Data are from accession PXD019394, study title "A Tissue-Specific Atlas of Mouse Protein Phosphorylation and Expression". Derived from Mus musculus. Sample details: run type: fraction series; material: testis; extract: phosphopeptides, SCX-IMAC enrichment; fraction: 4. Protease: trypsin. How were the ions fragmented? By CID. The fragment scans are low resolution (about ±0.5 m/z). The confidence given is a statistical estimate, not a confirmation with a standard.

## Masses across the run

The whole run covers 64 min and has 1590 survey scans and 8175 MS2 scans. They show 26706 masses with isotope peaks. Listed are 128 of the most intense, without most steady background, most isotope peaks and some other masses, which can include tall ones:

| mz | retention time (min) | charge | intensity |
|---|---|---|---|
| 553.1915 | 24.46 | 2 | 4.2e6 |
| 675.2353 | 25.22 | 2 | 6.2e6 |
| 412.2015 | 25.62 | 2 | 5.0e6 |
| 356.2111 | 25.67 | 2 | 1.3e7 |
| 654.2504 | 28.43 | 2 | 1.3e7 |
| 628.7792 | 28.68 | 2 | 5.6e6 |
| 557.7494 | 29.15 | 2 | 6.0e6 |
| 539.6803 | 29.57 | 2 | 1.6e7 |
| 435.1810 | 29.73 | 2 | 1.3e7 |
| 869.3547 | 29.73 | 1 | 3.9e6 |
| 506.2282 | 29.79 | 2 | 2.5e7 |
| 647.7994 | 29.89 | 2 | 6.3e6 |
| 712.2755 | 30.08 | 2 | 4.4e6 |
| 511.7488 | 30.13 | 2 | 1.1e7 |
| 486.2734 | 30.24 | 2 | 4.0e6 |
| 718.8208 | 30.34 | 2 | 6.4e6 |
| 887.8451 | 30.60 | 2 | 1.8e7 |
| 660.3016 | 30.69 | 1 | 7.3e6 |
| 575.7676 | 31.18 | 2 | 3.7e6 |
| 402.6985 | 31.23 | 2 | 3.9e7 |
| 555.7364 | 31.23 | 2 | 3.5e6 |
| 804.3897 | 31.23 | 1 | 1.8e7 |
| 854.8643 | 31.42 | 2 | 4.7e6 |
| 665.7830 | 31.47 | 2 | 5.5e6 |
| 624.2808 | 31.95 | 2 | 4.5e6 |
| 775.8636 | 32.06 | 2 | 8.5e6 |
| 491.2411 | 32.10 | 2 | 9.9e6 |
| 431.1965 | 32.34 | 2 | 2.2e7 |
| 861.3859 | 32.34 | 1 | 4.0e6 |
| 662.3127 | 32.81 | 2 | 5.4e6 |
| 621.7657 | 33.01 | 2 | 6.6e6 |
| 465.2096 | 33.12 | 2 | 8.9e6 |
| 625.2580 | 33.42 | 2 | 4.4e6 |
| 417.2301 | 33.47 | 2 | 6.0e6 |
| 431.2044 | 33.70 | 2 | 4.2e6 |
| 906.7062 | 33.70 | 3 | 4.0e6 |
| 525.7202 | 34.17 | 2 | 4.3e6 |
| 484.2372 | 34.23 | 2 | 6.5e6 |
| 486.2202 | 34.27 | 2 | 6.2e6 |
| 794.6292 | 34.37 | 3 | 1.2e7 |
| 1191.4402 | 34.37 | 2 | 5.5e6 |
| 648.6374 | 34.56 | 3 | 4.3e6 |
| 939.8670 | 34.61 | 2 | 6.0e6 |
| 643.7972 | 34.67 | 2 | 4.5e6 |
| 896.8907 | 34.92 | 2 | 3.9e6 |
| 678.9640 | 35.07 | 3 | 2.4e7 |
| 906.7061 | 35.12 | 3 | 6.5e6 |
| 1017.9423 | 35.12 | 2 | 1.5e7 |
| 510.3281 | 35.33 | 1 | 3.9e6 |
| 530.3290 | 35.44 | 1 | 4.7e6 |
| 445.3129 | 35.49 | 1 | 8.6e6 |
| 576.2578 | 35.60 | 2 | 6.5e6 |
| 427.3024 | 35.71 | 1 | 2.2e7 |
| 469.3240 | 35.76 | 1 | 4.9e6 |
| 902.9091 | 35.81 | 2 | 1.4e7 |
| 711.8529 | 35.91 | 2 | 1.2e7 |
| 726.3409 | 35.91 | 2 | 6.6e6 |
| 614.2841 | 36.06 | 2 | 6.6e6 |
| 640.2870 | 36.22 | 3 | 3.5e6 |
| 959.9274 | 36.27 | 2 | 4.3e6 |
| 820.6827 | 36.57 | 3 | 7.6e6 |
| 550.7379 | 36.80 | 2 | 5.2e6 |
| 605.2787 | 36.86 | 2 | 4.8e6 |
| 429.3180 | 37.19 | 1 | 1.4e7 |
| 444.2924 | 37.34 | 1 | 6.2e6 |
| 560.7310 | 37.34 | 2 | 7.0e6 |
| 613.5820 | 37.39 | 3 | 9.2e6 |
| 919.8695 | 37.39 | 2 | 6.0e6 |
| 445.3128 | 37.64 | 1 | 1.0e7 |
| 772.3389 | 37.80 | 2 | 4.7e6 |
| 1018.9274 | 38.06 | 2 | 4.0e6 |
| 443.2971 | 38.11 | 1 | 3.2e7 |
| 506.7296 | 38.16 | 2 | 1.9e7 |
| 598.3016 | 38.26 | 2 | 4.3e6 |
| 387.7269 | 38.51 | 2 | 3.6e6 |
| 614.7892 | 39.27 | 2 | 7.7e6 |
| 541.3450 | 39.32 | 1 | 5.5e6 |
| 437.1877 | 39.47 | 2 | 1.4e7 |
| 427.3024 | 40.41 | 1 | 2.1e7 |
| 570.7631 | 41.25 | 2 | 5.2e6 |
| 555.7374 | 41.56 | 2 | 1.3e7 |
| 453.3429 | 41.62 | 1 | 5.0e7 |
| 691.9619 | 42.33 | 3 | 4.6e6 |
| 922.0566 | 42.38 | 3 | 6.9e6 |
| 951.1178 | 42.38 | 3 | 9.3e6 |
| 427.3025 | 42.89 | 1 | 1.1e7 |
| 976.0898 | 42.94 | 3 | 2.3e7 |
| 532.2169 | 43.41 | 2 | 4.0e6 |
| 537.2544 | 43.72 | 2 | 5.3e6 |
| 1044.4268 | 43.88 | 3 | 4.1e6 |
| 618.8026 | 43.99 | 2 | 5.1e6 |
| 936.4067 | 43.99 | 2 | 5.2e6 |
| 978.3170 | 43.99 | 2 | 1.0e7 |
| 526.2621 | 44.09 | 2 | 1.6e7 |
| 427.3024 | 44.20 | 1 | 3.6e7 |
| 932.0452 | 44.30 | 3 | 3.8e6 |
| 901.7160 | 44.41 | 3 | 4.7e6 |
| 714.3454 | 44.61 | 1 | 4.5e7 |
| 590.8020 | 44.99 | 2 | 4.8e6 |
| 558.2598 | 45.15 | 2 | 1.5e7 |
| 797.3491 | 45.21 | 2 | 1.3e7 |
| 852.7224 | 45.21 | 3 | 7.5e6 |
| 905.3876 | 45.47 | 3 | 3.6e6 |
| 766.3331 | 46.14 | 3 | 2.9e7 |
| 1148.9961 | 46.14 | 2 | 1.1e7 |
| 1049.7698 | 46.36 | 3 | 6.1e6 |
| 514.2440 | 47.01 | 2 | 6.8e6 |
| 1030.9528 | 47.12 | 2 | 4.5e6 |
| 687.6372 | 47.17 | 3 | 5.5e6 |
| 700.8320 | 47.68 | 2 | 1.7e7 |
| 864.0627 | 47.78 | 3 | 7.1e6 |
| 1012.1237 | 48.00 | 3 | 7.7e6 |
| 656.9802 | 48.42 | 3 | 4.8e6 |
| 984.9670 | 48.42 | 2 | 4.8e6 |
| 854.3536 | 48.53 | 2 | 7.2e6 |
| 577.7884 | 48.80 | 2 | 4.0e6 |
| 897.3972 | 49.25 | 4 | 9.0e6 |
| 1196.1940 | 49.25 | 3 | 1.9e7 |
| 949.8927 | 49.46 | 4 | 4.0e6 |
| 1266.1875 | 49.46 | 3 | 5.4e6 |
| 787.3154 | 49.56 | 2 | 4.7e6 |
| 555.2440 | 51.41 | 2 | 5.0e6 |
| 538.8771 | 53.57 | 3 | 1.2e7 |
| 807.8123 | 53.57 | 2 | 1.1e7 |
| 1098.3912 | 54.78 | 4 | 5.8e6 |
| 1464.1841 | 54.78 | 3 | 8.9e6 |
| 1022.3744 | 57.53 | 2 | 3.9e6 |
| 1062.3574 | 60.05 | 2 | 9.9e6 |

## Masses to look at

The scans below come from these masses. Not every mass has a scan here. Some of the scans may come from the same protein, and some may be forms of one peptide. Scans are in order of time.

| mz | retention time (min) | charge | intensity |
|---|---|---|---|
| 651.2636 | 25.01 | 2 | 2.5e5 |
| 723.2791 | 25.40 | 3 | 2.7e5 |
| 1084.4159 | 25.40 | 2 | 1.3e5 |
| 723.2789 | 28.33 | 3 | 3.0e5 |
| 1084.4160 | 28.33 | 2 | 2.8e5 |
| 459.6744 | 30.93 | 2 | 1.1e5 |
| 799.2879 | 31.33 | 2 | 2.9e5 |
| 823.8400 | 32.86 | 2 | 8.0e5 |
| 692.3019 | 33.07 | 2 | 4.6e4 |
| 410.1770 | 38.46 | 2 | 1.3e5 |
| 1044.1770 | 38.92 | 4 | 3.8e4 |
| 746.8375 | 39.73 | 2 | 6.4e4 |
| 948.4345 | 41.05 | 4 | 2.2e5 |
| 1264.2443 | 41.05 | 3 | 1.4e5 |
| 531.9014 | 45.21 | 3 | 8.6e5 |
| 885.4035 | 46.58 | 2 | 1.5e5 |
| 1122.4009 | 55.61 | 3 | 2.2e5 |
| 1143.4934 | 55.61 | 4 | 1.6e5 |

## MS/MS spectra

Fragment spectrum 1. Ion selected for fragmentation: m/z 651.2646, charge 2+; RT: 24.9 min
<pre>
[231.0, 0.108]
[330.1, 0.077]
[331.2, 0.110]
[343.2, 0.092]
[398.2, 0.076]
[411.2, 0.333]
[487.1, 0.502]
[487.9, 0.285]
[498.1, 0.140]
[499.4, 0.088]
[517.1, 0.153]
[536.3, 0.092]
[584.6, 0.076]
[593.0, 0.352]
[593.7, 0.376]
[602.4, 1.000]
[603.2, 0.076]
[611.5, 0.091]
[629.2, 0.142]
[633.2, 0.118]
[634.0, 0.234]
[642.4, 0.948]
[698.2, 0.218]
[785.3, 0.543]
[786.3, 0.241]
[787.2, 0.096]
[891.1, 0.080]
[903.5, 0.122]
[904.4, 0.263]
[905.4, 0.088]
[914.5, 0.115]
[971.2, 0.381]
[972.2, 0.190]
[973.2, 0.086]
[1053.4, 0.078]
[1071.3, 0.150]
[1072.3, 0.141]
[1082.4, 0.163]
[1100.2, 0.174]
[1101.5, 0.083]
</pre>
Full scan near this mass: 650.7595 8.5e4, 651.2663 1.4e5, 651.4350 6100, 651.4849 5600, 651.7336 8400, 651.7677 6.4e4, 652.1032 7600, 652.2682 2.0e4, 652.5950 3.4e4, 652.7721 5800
Matched peaks: 331.2: b3 | 411.2: y3 | 498.1: y4 | 517.1: b5 | 602.4: prec-H3PO4^2 | 642.4: prec-H2O^2 | 698.2: y6 | 785.3: y7 | 786.3: y7+i | 891.1: b9 | 971.2: y9 | 972.2: y9+i | 1082.4: y10-H2O
Suggested sequence: SNEGESSLSS(ph)PK
Match confidence: 0.98
From: Uncharacterized protein CXorf49 homolog (Q9D454)

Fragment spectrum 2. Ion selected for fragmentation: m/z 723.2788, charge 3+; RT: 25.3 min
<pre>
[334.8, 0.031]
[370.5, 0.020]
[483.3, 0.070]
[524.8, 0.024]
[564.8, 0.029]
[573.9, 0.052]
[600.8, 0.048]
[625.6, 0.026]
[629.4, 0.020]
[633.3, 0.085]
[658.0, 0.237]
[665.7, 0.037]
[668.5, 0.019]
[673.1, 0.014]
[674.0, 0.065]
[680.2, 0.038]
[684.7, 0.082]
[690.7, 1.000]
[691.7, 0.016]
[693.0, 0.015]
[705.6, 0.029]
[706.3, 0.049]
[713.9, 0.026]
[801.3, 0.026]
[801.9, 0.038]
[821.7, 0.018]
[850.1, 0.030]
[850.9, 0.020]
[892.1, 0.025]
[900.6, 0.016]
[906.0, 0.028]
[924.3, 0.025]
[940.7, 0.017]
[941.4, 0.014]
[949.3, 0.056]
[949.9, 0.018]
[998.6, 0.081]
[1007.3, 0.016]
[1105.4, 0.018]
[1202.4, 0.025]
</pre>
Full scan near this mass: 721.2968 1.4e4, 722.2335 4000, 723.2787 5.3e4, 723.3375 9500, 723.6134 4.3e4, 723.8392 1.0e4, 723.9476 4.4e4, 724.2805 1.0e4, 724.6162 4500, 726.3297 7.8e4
Matched peaks: 334.8: y6^2 | 483.3: y9^2 | 524.8: y10-H3PO4^2 | 564.8: y10-H2O^2 | 573.9: y10^2 | 633.3: y17-H3PO4^3 | 674.0: y12^2 | 690.7: prec-H3PO4^3 | 706.3: b12-H2O^2 | 801.3: y15-H3PO4^2 | 906.0: y16-H2O^2 | 924.3: b9-H3PO4 | 949.3: y17-H3PO4^2 | 998.6: y17^2 | 1105.4: b10-H3PO4 | 1202.4: b11-H3PO4
Suggested sequence: TAS(ph)EGS(ph)EAET(ph)PEAPKQPAK
Match confidence: 0.85
From: La-related protein 7 (Larp7, Q05CL8)

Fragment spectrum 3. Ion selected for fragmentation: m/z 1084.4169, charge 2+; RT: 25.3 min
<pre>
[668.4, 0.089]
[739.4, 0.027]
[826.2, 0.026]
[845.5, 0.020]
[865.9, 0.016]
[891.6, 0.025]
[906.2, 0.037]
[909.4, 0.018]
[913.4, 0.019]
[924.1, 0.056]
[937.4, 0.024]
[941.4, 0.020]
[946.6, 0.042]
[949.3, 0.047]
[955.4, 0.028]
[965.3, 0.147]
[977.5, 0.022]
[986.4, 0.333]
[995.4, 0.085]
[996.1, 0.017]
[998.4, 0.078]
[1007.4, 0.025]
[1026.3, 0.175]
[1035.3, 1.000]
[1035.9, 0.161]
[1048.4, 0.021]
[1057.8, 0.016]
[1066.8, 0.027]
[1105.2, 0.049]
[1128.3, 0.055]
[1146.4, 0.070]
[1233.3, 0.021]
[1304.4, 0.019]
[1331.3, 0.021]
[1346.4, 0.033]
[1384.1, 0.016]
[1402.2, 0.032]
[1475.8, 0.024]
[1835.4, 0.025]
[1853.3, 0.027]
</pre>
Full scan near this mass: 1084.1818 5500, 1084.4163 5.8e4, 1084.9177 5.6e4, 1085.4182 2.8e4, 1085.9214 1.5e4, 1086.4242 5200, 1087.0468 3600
Matched peaks: 668.4: y6 | 739.4: y7 | 924.1: b9-H3PO4 | 949.3: y17-H3PO4^2 | 965.3: y9 | 998.4: y17^2 | 1035.3: prec-H3PO4^2 | 1048.4: y10-H3PO4 | 1105.2: b10-H3PO4 | 1128.3: y10-H2O | 1146.4: y10 | 1331.3: b12-H3PO4 | 1346.4: y12 | 1402.2: b13-H3PO4 | 1835.4: b16-H2O | 1853.3: b16
Suggested sequence: TAS(ph)EGS(ph)EAET(ph)PEAPKQPAK
Match confidence: 0.90
From: La-related protein 7 (Larp7, Q05CL8)

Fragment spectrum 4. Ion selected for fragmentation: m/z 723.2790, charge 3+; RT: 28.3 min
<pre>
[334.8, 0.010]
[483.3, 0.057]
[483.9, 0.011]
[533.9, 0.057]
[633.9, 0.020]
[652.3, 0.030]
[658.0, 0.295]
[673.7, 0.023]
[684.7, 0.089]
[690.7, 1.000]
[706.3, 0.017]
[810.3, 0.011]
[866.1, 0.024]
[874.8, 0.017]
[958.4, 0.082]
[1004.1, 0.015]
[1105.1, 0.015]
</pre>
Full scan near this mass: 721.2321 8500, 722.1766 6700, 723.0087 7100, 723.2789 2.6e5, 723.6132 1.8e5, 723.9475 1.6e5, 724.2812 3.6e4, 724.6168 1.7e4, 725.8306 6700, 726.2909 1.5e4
Matched peaks: 483.3: y9^2 | 533.9: y10^2 | 690.7: prec-H3PO4^3 | 866.1: y16-H2O^2 | 958.4: y17^2
Suggested sequence: T(ph)AS(ph)EGS(ph)EAETPEAPKQPAK
Match confidence: 0.65
Competing matches: T(ph)AS(ph)EGSEAET(ph)PEAPKQPAK (prob. 0.15)
From: La-related protein 7 (Larp7, Q05CL8), if the peptide is right

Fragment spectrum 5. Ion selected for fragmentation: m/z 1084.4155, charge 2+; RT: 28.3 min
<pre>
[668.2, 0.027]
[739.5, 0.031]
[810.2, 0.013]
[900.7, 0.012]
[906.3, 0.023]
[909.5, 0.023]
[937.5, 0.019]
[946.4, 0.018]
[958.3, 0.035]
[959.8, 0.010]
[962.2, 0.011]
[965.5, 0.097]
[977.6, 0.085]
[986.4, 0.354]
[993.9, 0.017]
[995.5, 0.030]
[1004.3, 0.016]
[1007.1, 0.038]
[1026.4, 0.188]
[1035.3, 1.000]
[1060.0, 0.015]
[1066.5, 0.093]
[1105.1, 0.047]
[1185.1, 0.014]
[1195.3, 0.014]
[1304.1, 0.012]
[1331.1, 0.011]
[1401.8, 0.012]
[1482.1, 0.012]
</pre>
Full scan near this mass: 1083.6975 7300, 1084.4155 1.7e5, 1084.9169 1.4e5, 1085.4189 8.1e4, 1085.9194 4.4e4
The same precursor as scan 3, but 3 min later. A modification may sit on another residue here, which would move the fragments between the two sites. The peaks in common include that scan's y6, y7 and y9.
Matched peaks: 668.2: y6 | 739.5: y7 | 909.5: y17-H3PO4^2 | 958.3: y17^2 | 965.5: y9 | 1004.3: b9-H3PO4 | 1035.3: prec-H3PO4^2 | 1066.5: y10 | 1105.1: b10-H3PO4
Suggested sequence: T(ph)AS(ph)EGS(ph)EAETPEAPKQPAK
Match confidence: 0.80
Competing matches: T(ph)AS(ph)EGSEAET(ph)PEAPKQPAK (prob. 0.10)
From: La-related protein 7 (Larp7, Q05CL8)

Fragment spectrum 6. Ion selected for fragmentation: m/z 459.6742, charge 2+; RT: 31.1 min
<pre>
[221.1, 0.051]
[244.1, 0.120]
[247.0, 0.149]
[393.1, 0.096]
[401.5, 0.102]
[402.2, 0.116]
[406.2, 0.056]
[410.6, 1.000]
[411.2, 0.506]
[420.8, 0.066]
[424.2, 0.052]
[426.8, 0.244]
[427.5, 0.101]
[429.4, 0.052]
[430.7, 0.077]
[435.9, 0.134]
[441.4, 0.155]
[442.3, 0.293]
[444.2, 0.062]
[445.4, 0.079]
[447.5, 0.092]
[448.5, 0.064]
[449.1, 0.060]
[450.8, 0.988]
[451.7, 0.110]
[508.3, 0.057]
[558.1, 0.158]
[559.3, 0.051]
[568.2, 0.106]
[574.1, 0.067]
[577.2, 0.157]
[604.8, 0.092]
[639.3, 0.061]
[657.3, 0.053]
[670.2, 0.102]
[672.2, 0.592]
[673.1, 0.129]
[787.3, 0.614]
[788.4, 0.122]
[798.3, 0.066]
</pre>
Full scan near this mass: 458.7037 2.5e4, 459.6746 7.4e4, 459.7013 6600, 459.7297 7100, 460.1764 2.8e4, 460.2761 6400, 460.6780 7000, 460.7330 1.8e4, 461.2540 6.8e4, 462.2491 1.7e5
Matched peaks: 244.1: y2 | 247.0: b2 | 393.1: y3-H2O | 410.6: prec-H3PO4^2 | 450.8: prec-H2O^2 | 558.1: y4 | 574.1: y5-H3PO4 | 577.2: b5-H3PO4 | 672.2: y5 | 673.1: y5+i | 787.3: y6 | 788.4: y6+i
Suggested sequence: MDNFS(ph)PK
Match confidence: 0.85
From: E3 ubiquitin-protein ligase Topors (Topors, Q80Z37)

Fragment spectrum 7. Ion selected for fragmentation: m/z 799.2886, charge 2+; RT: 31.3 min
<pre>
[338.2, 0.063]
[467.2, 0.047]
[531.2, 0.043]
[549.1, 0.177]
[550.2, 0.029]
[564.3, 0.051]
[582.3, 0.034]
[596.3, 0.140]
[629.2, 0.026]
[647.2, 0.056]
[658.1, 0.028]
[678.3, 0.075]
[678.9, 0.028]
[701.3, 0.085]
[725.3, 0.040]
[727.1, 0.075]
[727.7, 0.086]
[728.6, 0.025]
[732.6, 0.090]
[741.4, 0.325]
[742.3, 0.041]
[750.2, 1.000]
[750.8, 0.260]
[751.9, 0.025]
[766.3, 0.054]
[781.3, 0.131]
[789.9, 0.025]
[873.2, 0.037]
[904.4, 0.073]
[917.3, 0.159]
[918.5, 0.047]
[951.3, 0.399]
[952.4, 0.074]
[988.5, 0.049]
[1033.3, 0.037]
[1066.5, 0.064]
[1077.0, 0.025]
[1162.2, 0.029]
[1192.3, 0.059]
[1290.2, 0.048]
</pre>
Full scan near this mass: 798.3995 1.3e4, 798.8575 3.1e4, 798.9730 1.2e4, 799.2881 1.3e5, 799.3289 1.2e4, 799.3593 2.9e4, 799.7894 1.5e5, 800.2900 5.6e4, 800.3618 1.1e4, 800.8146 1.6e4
Matched peaks: 338.2: y2 | 467.2: y3 | 549.1: b6-H3PO4 | 550.2: b6-H3PO4+i | 596.3: y4 | 629.2: b6-H2O | 647.2: b6 | 678.3: y11-H3PO4^2 | 725.3: y5 | 727.7: y11^2 | 750.2: prec-H3PO4^2 | 873.2: b8 | 904.4: b9-H3PO4 | 951.3: y7 | 952.4: y7+i | 1033.3: b10-H3PO4 | 1066.5: y8
Suggested sequence: GSYGS(ph)DPEEEEYR
Match confidence: 0.98
From: Tight junction protein 2 (Tjp2, Q9Z0U1)

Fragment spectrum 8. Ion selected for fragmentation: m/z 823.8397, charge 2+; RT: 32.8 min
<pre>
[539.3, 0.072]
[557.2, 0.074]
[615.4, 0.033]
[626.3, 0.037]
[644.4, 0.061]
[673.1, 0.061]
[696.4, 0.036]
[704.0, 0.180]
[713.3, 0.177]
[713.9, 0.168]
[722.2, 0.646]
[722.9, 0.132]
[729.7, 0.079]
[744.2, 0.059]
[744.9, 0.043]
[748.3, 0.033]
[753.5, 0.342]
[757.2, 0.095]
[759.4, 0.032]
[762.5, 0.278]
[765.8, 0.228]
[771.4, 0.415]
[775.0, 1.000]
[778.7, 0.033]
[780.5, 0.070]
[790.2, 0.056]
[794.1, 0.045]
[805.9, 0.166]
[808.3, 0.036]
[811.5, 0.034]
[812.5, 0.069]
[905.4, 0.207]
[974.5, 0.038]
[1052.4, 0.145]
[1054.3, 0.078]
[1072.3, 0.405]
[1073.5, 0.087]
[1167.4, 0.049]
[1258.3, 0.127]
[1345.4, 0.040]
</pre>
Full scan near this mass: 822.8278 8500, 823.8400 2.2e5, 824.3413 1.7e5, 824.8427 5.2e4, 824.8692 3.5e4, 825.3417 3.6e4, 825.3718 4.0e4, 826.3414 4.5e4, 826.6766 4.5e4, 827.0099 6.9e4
Matched peaks: 557.2: b6-H2O | 615.4: b12-H3PO4^2 | 644.4: b7-H3PO4 | 722.2: b14-H3PO4^2 or b13^2 | 729.7: y13^2 | 771.4: b14^2 | 775.0: prec-H3PO4^2 | 790.2: y7-H2O | 808.3: y7 | 905.4: y8 | 974.5: y9-H3PO4 | 1052.4: b10 | 1054.3: y9-H2O | 1072.3: y9 | 1167.4: b11 | 1258.3: y11 | 1345.4: y12
Suggested sequence: TSLSSVS(ph)PGRDC(cam)DVS
Match confidence: 0.99
From: E3 ubiquitin-protein ligase Topors (Topors, Q80Z37)

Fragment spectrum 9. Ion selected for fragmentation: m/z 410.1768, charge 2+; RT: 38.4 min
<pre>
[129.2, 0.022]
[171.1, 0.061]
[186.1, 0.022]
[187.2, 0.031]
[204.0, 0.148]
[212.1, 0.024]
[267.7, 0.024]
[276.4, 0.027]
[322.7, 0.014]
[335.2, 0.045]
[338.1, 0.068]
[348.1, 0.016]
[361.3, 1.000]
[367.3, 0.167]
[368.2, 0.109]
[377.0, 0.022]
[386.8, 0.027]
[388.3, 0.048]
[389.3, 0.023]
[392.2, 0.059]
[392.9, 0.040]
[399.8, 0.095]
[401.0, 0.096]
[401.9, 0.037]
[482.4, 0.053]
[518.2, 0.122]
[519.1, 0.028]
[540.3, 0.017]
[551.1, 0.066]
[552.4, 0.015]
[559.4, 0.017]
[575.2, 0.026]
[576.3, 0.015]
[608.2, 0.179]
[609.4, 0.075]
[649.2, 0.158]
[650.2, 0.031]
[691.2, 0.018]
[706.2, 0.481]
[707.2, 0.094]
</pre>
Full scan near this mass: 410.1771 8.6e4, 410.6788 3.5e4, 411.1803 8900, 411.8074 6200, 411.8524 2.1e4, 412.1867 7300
Matched peaks: 129.2: y1-H2O | 171.1: b2 | 186.1: y2-H2O | 204.0: y2 | 335.2: y3 | 338.1: b3 | 361.3: prec-H3PO4^2 | 401.0: prec-H2O^2 | 518.2: b5-H3PO4 | 519.1: b5-H3PO4+i | 551.1: y5-H3PO4 | 575.2: b6-H3PO4 | 608.2: y6-H3PO4 | 609.4: y6-H3PO4+i | 649.2: y5 | 650.2: y5+i | 706.2: y6 | 707.2: y6+i
Suggested sequence: IGS(ph)FMGK
Match confidence: 0.99
From: Uroplakin-3b (Upk3b, Q80YF6)

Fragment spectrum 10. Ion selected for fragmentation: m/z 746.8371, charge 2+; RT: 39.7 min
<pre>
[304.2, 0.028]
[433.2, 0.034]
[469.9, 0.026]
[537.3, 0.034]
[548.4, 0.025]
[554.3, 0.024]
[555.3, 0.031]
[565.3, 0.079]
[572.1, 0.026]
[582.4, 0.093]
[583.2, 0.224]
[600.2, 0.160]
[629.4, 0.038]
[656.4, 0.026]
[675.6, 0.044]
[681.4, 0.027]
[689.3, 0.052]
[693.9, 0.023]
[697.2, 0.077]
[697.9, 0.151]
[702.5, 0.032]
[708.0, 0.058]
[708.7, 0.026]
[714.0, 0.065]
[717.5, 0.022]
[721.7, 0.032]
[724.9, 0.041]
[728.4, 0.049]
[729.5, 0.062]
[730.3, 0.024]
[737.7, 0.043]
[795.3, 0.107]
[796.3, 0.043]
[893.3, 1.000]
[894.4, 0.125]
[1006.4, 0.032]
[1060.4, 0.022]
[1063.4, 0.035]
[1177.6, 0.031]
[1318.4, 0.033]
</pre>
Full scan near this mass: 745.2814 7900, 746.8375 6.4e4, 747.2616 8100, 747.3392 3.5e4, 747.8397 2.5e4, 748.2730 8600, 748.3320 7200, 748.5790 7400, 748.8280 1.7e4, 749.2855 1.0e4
Matched peaks: 304.2: y2 | 433.2: y3 | 582.4: b6-H2O | 583.2: b6-NH3 | 600.2: b6 | 629.4: y5 | 697.2: b7 | 697.9: prec-H3PO4^2 | 795.3: y7-H3PO4 | 893.3: y7 | 894.4: y7+i | 1006.4: y8 | 1060.4: b10 | 1063.4: y9 | 1177.6: y10 | 1318.4: b12
Suggested sequence: SDLNGLPS(ph)PVEER
Match confidence: 0.99
From: Histone-lysine N-methyltransferase SETD5 (Setd5, Q5XJV7)

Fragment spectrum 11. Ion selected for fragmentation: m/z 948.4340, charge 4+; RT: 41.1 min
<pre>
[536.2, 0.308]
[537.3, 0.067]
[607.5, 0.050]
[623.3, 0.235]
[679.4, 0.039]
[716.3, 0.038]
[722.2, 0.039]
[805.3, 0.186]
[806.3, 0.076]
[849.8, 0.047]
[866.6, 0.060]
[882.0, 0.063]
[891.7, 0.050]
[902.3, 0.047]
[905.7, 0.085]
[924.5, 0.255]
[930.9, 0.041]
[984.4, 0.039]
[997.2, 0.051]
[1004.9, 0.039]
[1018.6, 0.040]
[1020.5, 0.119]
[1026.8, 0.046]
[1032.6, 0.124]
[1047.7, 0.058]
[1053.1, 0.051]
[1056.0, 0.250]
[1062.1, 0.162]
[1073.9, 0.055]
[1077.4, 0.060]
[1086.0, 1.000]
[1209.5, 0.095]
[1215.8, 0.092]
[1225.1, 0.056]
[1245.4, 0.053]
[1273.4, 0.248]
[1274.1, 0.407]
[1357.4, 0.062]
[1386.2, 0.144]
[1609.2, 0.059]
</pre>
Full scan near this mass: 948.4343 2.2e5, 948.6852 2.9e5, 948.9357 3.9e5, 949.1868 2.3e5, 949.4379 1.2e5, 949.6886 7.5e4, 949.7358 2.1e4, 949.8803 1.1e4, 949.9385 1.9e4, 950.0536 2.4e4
Matched peaks: 536.2: y4 | 537.3: y4+i | 623.3: y13^2 | 805.3: b17^2 or b18-H3PO4^2 | 1020.5: y10 | 1047.7: b23-H3PO4^2 | 1077.4: y11 | 1209.5: b26^2 | 1245.4: y13 | 1273.4: b28-H3PO4^2 or b27^2 | 1386.2: b30^2 | 1609.2: y33-H2O^2
Suggested sequence: ASGDPGAGGAS(ph)PRAS(ph)PLPPPPPPPGAEPAGPGSTAAPEYK
Match confidence: 0.55
Competing matches: AS(ph)GDPGAGGASPRAS(ph)PLPPPPPPPGAEPAGPGSTAAPEYK (prob. 0.15); AS(ph)GDPGAGGAS(ph)PRASPLPPPPPPPGAEPAGPGSTAAPEYK (prob. 0.15)
From: Putative RNA-binding protein 15B (Rbm15b, Q6PHZ5)

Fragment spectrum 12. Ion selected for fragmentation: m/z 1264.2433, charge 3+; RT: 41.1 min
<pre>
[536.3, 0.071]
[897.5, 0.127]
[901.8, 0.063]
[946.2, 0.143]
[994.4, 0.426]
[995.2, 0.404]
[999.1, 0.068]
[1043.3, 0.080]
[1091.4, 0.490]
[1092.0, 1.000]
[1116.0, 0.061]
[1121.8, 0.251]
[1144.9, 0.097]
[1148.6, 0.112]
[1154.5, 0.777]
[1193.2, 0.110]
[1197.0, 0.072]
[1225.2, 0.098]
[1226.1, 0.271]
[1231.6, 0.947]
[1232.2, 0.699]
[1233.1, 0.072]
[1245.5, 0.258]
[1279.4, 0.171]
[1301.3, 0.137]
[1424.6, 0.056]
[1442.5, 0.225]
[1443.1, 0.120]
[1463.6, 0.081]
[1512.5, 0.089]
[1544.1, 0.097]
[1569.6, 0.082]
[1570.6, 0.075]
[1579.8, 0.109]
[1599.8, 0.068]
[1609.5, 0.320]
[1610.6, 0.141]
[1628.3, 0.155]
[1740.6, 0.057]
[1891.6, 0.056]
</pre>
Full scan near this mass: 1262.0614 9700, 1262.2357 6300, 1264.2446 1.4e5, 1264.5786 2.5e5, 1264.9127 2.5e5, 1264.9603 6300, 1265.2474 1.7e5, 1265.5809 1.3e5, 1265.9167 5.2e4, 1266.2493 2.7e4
Matched peaks: 536.3: y4 | 897.5: y19^2 | 901.8: b20-H3PO4^2 | 946.2: y20^2 | 994.4: y21^2 | 1043.3: y22^2 | 1092.0: y23^2 | 1121.8: y35^3 or y36-H3PO4^3 | 1144.9: b24^2 | 1154.5: y36^3 | 1197.0: y25^2 | 1231.6: prec-H3PO4^3 | 1245.5: y13 | 1301.3: b15-H3PO4 | 1442.5: y29^2 | 1463.6: b32^2 | 1512.5: y31-H3PO4^2 | 1544.1: b35-H3PO4^2 | 1569.6: y33-H3PO4^2 | 1599.8: y17 | 1609.5: b17 | 1610.6: b17+i | 1628.3: b36^2
Suggested sequence: ASGDPGAGGAS(ph)PRAS(ph)PLPPPPPPPGAEPAGPGSTAAPEYK
Match confidence: 0.45
Competing matches: AS(ph)GDPGAGGAS(ph)PRASPLPPPPPPPGAEPAGPGSTAAPEYK (prob. 0.20); AS(ph)GDPGAGGASPRAS(ph)PLPPPPPPPGAEPAGPGSTAAPEYK (prob. 0.20)
From: Putative RNA-binding protein 15B (Rbm15b, Q6PHZ5)

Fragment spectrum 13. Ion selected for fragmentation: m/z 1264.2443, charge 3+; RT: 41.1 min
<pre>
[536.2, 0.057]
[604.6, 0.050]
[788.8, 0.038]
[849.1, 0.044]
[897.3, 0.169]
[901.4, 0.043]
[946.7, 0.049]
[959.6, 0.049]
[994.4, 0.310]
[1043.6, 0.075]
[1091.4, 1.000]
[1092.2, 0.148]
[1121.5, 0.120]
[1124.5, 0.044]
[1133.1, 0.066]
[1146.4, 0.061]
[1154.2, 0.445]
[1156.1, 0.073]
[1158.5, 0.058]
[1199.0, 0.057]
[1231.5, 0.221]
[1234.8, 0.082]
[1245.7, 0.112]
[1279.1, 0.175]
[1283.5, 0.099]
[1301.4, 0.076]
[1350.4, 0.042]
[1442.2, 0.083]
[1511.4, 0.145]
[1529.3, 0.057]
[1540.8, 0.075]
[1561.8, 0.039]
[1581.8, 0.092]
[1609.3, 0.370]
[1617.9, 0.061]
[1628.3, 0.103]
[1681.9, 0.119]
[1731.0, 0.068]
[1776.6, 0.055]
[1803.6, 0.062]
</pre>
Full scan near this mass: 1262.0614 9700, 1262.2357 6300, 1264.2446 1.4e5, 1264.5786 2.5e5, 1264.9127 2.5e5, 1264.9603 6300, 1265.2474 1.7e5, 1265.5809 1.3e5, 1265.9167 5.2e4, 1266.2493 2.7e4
Matched peaks: 536.2: y4 | 897.3: y19^2 | 994.4: y21^2 | 1091.4: y23^2 | 1121.5: y36-H3PO4^3 | 1124.5: b25-H3PO4^2 | 1154.2: y36^3 | 1245.7: y13 | 1301.4: b15-H3PO4 | 1442.2: y29^2 | 1511.4: b17-H3PO4 | 1540.8: y32-H3PO4^2 | 1609.3: y33-H2O^2 or b17 | 1628.3: b36^2 | 1681.9: y36-H3PO4^2 or y35^2 | 1731.0: y36^2 | 1776.6: y19-NH3 | 1803.6: b19
Suggested sequence: ASGDPGAGGAS(ph)PRAS(ph)PLPPPPPPPGAEPAGPGSTAAPEYK
Match confidence: 0.75
Competing matches: AS(ph)GDPGAGGASPRAS(ph)PLPPPPPPPGAEPAGPGSTAAPEYK (prob. 0.10); AS(ph)GDPGAGGAS(ph)PRASPLPPPPPPPGAEPAGPGSTAAPEYK (prob. 0.05)
From: Putative RNA-binding protein 15B (Rbm15b, Q6PHZ5)

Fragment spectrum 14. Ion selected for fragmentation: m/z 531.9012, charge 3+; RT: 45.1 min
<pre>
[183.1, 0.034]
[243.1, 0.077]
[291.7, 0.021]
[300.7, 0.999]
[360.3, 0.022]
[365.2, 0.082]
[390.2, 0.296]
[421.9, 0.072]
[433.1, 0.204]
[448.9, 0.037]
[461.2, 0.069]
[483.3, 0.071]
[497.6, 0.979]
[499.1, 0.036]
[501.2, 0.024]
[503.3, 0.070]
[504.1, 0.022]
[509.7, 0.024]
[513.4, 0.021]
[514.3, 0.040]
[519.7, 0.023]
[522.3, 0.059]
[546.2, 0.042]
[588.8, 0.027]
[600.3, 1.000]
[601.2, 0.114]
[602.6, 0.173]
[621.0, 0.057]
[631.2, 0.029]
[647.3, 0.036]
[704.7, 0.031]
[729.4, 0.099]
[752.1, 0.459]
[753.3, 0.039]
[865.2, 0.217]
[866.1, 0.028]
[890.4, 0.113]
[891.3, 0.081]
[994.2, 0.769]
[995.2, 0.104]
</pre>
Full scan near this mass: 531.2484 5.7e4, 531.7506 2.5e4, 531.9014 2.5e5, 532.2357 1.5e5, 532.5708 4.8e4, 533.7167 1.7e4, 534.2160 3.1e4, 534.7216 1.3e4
Matched peaks: 300.7: y5^2 | 421.9: y7^2 | 448.9: b9-H3PO4^2 | 497.6: b9^2 | 503.3: y4 | 546.2: b10^2 | 600.3: y5 | 601.2: y5+i | 752.1: b7 | 753.3: b7+i | 994.2: b9 | 995.2: b9+i
Suggested sequence: S(ph)PTGSLEQNPEQAR
Match confidence: 0.60
Competing matches: SPTGS(ph)LEQNPEQAR (prob. 0.20); SPT(ph)GSLEQNPEQAR (prob. 0.10)
From: Rearranged L-myc fusion sequence (Rlf, A2A7F4)

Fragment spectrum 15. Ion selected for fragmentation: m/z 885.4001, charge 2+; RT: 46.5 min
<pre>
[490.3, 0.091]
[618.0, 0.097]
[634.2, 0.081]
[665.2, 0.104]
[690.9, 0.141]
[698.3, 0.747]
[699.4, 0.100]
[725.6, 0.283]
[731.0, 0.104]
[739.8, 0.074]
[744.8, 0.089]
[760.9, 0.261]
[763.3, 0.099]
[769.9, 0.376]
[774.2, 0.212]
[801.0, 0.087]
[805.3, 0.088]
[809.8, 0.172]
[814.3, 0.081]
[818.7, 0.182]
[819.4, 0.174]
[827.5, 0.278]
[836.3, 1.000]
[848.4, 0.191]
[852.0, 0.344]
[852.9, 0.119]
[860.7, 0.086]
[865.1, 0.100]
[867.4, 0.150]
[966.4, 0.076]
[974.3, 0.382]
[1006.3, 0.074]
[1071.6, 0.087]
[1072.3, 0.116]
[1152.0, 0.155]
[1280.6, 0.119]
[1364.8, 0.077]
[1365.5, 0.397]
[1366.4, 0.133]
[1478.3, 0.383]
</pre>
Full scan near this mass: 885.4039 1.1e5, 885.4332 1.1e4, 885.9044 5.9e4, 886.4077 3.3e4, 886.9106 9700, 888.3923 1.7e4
Matched peaks: 490.3: b5 | 618.0: b6 | 634.2: b13-H3PO4^2 or b12^2 | 690.9: b14-H3PO4^2 | 698.3: y7 | 699.4: y7+i | 739.8: b14^2 | 769.9: b16-H3PO4^2 | 801.0: y16-H3PO4^2 | 814.3: y15^2 | 836.3: prec-H3PO4^2 | 848.4: b8 | 865.1: y8 | 974.3: b10-H3PO4 | 1071.6: b11-H3PO4 | 1072.3: b10 | 1280.6: y12 | 1365.5: b13 | 1366.4: b13+i | 1478.3: b14
Suggested sequence: AASFLKDDGS(ph)PPVLSAD
Match confidence: 0.99
From: Serine/threonine-protein kinase RIO3 (Riok3, Q9DBU3)

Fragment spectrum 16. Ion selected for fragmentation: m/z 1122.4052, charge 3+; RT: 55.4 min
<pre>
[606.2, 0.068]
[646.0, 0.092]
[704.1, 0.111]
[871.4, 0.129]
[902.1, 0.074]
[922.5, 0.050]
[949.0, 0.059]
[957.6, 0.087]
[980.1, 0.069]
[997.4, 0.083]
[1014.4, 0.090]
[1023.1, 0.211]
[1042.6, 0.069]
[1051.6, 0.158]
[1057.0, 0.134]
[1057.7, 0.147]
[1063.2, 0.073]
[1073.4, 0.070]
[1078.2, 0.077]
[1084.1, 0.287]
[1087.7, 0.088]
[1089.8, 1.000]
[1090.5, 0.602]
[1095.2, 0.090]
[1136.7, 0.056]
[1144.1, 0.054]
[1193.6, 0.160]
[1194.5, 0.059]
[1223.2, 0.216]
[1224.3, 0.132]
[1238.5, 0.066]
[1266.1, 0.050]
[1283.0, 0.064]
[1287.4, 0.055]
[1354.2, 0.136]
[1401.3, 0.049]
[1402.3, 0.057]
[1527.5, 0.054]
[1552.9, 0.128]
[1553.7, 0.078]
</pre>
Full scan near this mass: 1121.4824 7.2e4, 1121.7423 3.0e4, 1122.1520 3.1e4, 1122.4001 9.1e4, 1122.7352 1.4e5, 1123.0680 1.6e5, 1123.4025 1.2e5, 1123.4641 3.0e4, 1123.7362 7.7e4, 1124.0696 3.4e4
Matched peaks: 606.2: y5-H3PO4 | 704.1: y5 | 871.4: b15-H3PO4^2 | 957.6: b17-H3PO4^2 | 980.1: y7 | 997.4: b17-H2O^2 or y8-H3PO4 | 1023.1: b18-H3PO4^2 | 1051.6: b19-H3PO4^2 | 1078.2: y8-NH3 | 1089.8: prec-H3PO4^3 | 1095.2: y8 | 1144.1: b21-H3PO4^2 | 1193.6: b21^2 | 1223.2: y10 | 1224.3: y10+i | 1354.2: y11 | 1401.3: y23^2 | 1552.9: y26^2
Suggested sequence: MEGMDDDAEDRMS(ph)YLTAMGADYLSC(cam)DS(ph)R
Match confidence: 0.35
Competing matches: MEGMDDDAEDRMS(ph)YLTAMGADYLS(ph)C(cam)DSR (prob. 0.30); MEGMDDDAEDRMS(ph)YLTAMGADY(ph)LSC(cam)DSR (prob. 0.10)
From: Tight junction protein 2 (Tjp2, Q9Z0U1), if the peptide is right

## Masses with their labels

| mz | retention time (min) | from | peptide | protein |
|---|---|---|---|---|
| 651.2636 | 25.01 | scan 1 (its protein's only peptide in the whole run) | SNEGESSLSS(ph)PK | Uncharacterized protein CXorf49 homolog (Q9D454) (rests on one peptide) |
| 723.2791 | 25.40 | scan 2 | TAS(ph)EGS(ph)EAET(ph)PEAPKQPAK | Larp7 |
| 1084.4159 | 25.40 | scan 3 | TAS(ph)EGS(ph)EAET(ph)PEAPKQPAK | Larp7 |
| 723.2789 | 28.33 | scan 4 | T(ph)AS(ph)EGS(ph)EAETPEAPKQPAK (uncertain) | Larp7, if the peptide is right |
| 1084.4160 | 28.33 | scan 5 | T(ph)AS(ph)EGS(ph)EAETPEAPKQPAK (site uncertain) | Larp7 |
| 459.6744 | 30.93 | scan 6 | MDNFS(ph)PK | Topors |
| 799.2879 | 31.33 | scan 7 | GSYGS(ph)DPEEEEYR | Tjp2 |
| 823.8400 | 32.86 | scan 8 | TSLSSVS(ph)PGRDC(cam)DVS | Topors |
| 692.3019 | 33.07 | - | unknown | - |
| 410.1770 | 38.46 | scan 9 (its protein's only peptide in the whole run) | IGS(ph)FMGK | Upk3b (rests on one peptide) |
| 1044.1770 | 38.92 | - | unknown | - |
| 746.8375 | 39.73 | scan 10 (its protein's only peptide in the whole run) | SDLNGLPS(ph)PVEER | Setd5 (rests on one peptide) |
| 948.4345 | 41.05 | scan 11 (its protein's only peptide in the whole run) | ASGDPGAGGAS(ph)PRAS(ph)PLPPPPPPPGAEPAGPGSTAAPEYK (site uncertain) | Rbm15b (rests on one peptide) |
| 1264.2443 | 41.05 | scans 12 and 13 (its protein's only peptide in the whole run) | ASGDPGAGGAS(ph)PRAS(ph)PLPPPPPPPGAEPAGPGSTAAPEYK (site uncertain) | Rbm15b (rests on one peptide) |
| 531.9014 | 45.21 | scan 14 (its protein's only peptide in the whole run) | S(ph)PTGSLEQNPEQAR (site uncertain) | Rlf (rests on one peptide) |
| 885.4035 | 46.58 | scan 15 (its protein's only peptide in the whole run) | AASFLKDDGS(ph)PPVLSAD | Riok3 (rests on one peptide) |
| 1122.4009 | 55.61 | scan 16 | MEGMDDDAEDRMS(ph)YLTAMGADYLSC(cam)DS(ph)R (only a guess) | Tjp2, if the peptide is right |
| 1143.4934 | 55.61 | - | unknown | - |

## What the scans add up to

- Scans 6 and 8: 2 peptides of E3 ubiquitin-protein ligase Topors (Topors, Q80Z37). These scans cover residues 78-84 and 1019-1033 of its 1033 residues.